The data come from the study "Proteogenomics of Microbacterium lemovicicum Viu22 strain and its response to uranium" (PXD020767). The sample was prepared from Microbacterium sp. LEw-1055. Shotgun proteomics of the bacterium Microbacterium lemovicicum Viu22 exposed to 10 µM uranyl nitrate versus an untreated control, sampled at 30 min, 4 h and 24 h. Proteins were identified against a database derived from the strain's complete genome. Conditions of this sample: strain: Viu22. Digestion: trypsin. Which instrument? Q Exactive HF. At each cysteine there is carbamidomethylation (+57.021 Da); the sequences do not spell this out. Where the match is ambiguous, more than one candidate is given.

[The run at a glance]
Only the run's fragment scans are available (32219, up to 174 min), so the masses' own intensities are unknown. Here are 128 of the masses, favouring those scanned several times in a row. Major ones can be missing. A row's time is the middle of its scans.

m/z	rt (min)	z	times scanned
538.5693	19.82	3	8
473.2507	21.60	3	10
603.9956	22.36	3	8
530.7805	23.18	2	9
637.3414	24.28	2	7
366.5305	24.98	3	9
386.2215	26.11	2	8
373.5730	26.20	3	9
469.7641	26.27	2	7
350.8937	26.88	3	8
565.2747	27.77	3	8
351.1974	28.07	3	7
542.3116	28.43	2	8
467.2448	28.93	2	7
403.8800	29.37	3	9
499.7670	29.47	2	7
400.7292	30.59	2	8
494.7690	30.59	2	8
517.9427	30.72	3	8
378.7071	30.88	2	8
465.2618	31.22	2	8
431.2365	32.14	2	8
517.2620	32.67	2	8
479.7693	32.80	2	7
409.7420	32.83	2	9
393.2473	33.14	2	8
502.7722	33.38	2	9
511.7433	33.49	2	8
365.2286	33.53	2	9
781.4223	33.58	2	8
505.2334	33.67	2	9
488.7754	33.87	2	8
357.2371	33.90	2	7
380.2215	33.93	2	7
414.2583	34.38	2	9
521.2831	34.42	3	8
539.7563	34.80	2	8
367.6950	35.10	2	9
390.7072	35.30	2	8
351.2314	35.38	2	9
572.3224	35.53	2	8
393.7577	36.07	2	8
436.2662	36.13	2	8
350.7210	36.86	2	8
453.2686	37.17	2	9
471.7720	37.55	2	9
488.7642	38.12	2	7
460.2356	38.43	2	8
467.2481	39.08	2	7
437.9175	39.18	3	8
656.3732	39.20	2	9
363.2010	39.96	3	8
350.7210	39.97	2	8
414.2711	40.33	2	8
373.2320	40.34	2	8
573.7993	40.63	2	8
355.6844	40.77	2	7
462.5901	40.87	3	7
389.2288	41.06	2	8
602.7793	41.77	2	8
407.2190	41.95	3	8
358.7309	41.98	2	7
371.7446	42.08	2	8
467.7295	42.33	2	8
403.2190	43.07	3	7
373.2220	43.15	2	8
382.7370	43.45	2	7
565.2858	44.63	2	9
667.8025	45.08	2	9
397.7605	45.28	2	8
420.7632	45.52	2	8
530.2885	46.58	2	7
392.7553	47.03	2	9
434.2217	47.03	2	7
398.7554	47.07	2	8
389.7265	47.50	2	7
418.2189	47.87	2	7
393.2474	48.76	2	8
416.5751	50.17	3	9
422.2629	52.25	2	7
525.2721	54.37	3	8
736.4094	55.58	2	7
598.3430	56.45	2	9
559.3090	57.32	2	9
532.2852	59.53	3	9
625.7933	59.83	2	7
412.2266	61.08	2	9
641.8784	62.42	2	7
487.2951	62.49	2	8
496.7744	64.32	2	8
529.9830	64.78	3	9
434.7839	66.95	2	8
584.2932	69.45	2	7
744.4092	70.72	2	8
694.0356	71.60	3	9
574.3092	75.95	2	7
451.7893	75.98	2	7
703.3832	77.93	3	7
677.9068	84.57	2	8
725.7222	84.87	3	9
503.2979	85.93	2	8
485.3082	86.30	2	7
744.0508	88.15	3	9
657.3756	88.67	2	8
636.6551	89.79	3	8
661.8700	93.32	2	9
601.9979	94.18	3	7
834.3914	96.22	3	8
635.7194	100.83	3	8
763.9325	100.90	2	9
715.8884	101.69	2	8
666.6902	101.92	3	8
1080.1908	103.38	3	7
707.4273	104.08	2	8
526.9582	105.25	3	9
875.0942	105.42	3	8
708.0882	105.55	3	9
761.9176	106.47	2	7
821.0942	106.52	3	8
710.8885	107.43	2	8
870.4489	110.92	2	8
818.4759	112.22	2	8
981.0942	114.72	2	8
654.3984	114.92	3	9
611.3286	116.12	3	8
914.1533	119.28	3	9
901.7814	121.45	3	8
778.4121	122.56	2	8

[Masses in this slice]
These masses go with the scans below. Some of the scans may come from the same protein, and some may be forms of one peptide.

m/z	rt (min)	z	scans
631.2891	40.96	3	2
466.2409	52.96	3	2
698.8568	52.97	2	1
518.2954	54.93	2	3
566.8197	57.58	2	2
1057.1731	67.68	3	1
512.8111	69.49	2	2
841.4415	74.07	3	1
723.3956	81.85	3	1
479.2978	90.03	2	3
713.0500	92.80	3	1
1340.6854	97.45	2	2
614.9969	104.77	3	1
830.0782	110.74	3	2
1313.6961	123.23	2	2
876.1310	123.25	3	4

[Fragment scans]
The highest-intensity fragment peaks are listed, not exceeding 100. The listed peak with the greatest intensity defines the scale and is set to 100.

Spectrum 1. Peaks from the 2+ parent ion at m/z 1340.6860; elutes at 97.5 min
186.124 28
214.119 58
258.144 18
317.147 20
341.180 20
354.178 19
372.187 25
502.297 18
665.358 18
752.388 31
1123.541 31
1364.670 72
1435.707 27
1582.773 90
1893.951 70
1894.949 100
Fragment annotation: 502.297 is y5, 665.358 is y6, 752.388 is y7, 1123.541 is y11, 1364.670 is y14, 1435.707 is y15, 1582.773 is y16, 1893.951 is y19, 214.119 is b2, 372.187 is b4, 354.178 is b4-18, 186.124 is a2, 258.144 is int(VTG), 1894.949 is y19 M+1
First choice: NVTGVTTNPTIFAGALANGESYAGQVK (confidence 0.90)

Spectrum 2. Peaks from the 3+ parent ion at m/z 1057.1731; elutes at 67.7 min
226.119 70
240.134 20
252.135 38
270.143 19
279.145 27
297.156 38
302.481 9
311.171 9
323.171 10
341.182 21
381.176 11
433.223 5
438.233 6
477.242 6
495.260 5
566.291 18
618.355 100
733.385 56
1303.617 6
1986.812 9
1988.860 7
Fragment annotation: 618.355 is y6, 733.385 is y7, 297.156 is b3, 495.260 is b5, 566.291 is b6, 279.145 is b3-18, 477.242 is b5-18, 226.119 is int(PQ), 240.134 is int(APA), 252.135 is int(PTA-18), 270.143 is int(PTA), 311.171 is int(APAA), 323.171 is int(PQP), 341.182 is int(TAPA), 438.233 is int(PTAPA)
First choice: APQPTAPAAATESSSTEPWGRVEDDGTVSVR (confidence 0.60); alternatively something else (confidence 0.40)

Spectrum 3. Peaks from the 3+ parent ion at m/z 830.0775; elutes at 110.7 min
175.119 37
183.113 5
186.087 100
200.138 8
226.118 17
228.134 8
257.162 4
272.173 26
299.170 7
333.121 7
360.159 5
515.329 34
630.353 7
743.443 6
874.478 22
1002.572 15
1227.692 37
Fragment annotation: 175.119 is y1, 515.329 is y4, 630.353 is y5, 743.443 is y6, 874.478 is y7, 1002.572 is y8, 1227.692 is y10, 186.087 is b2, 299.170 is b3, 257.162 is y2-17, 200.138 is int(NI-28), 226.118 is int(PQ), 228.134 is int(NI), 333.121 is int(NSM), 360.159 is int(MLD)
First choice: ANINSMLDSAEDPQKMLDQLVR (confidence 0.90)

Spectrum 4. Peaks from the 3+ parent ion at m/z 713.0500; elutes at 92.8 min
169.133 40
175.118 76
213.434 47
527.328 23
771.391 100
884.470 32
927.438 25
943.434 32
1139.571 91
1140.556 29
Fragment annotation: 175.118 is y1, 943.434 is y7, 1139.571 is y9, 771.391 is b7, 884.470 is b8
First choice: VRGDTIEIIPVYEEYAIR via the M+1 peak (confidence 0.90)
Protein: UvrABC system protein B (uvrB, A0A4Y3QSM5, Microbacterium testaceum)

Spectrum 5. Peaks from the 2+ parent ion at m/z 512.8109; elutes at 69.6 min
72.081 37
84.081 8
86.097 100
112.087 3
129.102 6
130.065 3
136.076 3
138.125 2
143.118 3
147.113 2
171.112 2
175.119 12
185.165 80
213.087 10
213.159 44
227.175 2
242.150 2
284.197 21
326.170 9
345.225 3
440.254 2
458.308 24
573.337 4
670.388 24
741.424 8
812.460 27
Fragment annotation: 175.119 is y1, 345.225 is y3, 458.308 is y4, 573.337 is y5, 670.388 is y6, 741.424 is y7, 812.460 is y8, 213.159 is b2, 284.197 is b3, 185.165 is a2, 143.118 is int(VA-28), 171.112 is int(VA), 213.087 is int(PD), 227.175 is int(IL), 242.150 is int(VAA), 326.170 is int(PDI), 72.081 is Imm-V, 86.097 is Imm-L/I, 112.087 is Imm-R-17
First choice: LVAAPDILGR (confidence 0.99)

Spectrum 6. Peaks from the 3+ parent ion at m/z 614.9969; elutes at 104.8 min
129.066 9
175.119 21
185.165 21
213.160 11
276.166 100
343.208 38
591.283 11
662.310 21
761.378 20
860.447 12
Fragment annotation: 175.119 is y1, 276.166 is y2, 662.310 is y6, 761.378 is y7, 860.447 is y8, 213.160 is b2, 185.165 is a2
First choice: LVETLEQVAVVAAEDTR (confidence 0.90)

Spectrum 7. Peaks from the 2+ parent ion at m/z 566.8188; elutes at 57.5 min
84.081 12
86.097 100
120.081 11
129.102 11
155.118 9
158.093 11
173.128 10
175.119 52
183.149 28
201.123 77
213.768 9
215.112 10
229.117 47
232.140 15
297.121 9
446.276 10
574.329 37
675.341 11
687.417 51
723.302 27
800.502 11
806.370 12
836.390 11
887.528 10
Fragment annotation: 175.119 is y1, 232.140 is y2, 446.276 is y4, 574.329 is y5, 687.417 is y6, 800.502 is y7, 887.528 is y8, 158.093 is y1-17, 215.112 is y2-17, 173.128 is int(SL-28), 201.123 is int(SL), 86.097 is Imm-L/I
First choice: SGTSLIQTIGR (confidence 0.99)
Protein: UvrABC system protein B (uvrB, A0A4Y3QSM5, Microbacterium testaceum)

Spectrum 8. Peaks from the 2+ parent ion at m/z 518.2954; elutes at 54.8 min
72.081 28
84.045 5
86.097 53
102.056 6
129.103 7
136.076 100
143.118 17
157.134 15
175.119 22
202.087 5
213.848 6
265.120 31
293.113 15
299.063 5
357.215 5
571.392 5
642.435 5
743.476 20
Fragment annotation: 175.119 is y1, 571.392 is y5, 642.435 is y6, 743.476 is y7, 293.113 is b2, 265.120 is a2, 357.215 is int(TAAL), 72.081 is Imm-V, 84.045 is Imm-E-18, 86.097 is Imm-L/I, 102.056 is Imm-E, 136.076 is Imm-Y
First choice: YETAALIVR (confidence 0.99)

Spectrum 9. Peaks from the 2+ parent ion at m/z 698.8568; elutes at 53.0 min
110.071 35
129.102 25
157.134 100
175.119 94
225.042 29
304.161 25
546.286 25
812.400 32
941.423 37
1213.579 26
Fragment annotation: 175.119 is y1, 304.161 is y2, 546.286 is y4, 812.400 is y6, 941.423 is y7, 157.134 is a2, 110.071 is Imm-H
First choice: AIGTIEHELEER (confidence 0.90)
Protein: UvrABC system protein B (uvrB, A0A4Y3QSM5, Microbacterium testaceum)

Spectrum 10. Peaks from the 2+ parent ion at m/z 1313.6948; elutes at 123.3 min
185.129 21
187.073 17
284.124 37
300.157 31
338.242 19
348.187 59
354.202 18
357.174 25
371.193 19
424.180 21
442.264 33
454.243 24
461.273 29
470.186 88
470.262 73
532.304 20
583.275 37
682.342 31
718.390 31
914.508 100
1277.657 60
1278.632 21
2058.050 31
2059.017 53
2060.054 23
Fragment annotation: 348.187 is y4, 461.273 is y5, 532.304 is y6, 718.390 is y7, 914.508 is y9, 1277.657 is y12, 2058.050 is y20, 470.262 is b5, 442.264 is a5, 185.129 is int(AL), 187.073 is int(EG), 284.124 is int(PAD), 300.157 is int(LEG), 371.193 is int(ALEG), 454.243 is int(PVWA), 470.186 is int(PADAD), 583.275 is int(PADADI)
First choice: VALEGVPADADIVVAYEPVWAIGSGK (confidence 0.90)

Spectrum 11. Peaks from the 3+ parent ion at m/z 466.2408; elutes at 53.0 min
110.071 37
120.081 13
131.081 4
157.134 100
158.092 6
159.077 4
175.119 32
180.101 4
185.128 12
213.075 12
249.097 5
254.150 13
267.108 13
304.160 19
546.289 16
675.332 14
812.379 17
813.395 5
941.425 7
Same neutral mass as scan 9, in a different charge state and at about the same time. The peaks in common include scan 9's y1, y2, y4 and y7.
Fragment annotation: 175.119 is y1, 304.160 is y2, 546.289 is y4, 675.332 is y5, 812.379 is y6, 941.425 is y7, 185.128 is b2, 158.092 is y1-17, 157.134 is a2, 131.081 is int(GT-28), 159.077 is int(GT), 249.097 is int(EH-18), 267.108 is int(EH), 110.071 is Imm-H
First choice: AIGTIEHELEER (confidence 0.99)
Protein: UvrABC system protein B (uvrB, A0A4Y3QSM5, Microbacterium testaceum)

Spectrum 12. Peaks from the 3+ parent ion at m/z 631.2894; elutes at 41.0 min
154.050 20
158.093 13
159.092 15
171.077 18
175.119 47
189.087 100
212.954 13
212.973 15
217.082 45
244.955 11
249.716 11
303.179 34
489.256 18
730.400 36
Fragment annotation: 175.119 is y1, 303.179 is y3, 489.256 is y4, 730.400 is y7, 217.082 is b2, 158.093 is y1-17, 189.087 is a2, 159.092 is Imm-W
First choice: SEETNDRTNDGALWGAR (confidence 0.90)

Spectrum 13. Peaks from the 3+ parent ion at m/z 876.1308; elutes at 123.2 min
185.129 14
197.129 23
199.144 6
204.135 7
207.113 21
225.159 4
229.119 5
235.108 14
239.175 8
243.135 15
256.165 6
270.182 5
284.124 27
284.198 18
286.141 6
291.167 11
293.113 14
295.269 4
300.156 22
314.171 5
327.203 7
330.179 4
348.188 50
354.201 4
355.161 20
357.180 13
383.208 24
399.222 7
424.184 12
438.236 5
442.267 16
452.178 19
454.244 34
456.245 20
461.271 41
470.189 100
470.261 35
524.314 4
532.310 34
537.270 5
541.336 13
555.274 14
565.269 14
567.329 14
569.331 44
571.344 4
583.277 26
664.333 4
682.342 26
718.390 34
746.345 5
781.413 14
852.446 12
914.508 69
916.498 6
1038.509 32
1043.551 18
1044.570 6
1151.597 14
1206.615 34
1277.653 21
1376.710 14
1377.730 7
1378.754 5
Same neutral mass as scan 10, in a different charge state and at about the same time. Recurring here: scan 10's b5, y4, y5, y6, y7, y9 and y12.
Fragment annotation: 204.135 is y2, 291.167 is y3, 348.188 is y4, 461.271 is y5, 532.310 is y6, 718.390 is y7, 914.508 is y9, 1043.551 is y10, 1206.615 is y11, 1277.653 is y12, 1376.710 is y13, 284.198 is b3, 470.261 is b5, 569.331 is b6, 852.446 is b9, 1038.509 is b11, 1151.597 is b12, 330.179 is y4-18, 442.267 is a5, 541.336 is a6, 185.129 is int(AL), 197.129 is int(VP), 199.144 is int(VV), 207.113 is int(AY-28), 229.119 is int(DI), 235.108 is int(AY), 243.135 is int(LE), 270.182 is int(VVA), 284.124 is int(PAD), 286.141 is int(EGV), 293.113 is int(YE), 300.156 is int(LEG), 314.171 is int(ALE), 355.161 is int(PADA), 383.208 is int(PVW), 399.222 is int(LEGV), 454.244 is int(PVWA), 470.189 is int(PADAD), 567.329 is int(PVWAI)
First choice: VALEGVPADADIVVAYEPVWAIGSGK (confidence 0.99)

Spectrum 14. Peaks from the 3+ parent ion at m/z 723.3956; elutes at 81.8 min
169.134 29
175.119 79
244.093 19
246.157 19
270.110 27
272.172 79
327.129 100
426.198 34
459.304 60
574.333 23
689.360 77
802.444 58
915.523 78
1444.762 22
Fragment annotation: 175.119 is y1, 459.304 is y4, 574.333 is y5, 689.360 is y6, 802.444 is y7, 915.523 is y8, 1444.762 is y13, 270.110 is int(PGD), 327.129 is int(PND), 426.198 is int(PNDV)
First choice: GLPNDVKPGDFLLIDDGKVR (confidence 0.90)

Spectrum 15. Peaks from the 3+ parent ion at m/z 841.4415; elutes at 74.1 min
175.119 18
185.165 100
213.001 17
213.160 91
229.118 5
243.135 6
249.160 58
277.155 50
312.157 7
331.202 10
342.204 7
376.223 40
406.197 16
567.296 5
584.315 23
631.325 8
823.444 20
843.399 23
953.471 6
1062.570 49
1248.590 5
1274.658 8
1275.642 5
Fragment annotation: 175.119 is y1, 584.315 is y6, 823.444 is y9, 1062.570 is y12, 1274.658 is y14, 213.160 is b2, 376.223 is b3, 185.165 is a2, 243.135 is int(LE), 249.160 is int(IY-28), 277.155 is int(IY), 312.157 is int(PDV), 406.197 is int(YLE), 631.325 is int(PDVYR)
First choice: VIYLEPDVYRPDAPAPAAPGSPAR (confidence 0.90)

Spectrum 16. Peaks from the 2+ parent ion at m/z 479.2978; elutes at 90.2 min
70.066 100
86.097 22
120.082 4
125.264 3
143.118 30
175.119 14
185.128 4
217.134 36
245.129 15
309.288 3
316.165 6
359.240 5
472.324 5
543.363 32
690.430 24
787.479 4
Fragment annotation: 175.119 is y1, 359.240 is y3, 472.324 is y4, 543.363 is y5, 690.430 is y6, 787.479 is y7, 143.118 is a2, 185.128 is int(AL), 217.134 is int(PF-28), 245.129 is int(PF), 316.165 is int(PFA), 70.066 is Imm-P, 86.097 is Imm-L/I, 120.082 is Imm-F
First choice: GIPFALLAR (confidence 0.99)

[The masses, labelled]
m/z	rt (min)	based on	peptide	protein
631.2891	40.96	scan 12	SEETNDRTNDGALWGAR	-
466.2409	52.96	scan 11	AIGTIEHELEER	uvrB
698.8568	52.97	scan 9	AIGTIEHELEER	uvrB
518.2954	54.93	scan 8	YETAALIVR	-
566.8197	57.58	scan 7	SGTSLIQTIGR	uvrB
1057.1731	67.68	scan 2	APQPTAPAAATESSSTEPWGRVEDDGTVSVR (uncertain)	-
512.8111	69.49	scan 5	LVAAPDILGR	-
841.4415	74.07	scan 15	VIYLEPDVYRPDAPAPAAPGSPAR	-
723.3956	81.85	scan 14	GLPNDVKPGDFLLIDDGKVR	-
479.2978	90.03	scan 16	GIPFALLAR	-
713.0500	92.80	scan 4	VRGDTIEIIPVYEEYAIR via the M+1 peak	uvrB
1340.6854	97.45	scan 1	NVTGVTTNPTIFAGALANGESYAGQVK	-
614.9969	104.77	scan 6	LVETLEQVAVVAAEDTR	-
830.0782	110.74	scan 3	ANINSMLDSAEDPQKMLDQLVR	-
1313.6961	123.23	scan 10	VALEGVPADADIVVAYEPVWAIGSGK	-
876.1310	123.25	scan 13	VALEGVPADADIVVAYEPVWAIGSGK	-

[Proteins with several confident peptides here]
- Scans 4, 7, 9 and 11: 3 peptides of UvrABC system protein B (uvrB, A0A4Y3QSM5, Microbacterium testaceum). These scans cover residues 200-217, 263-274 and 534-544 of its 689 residues.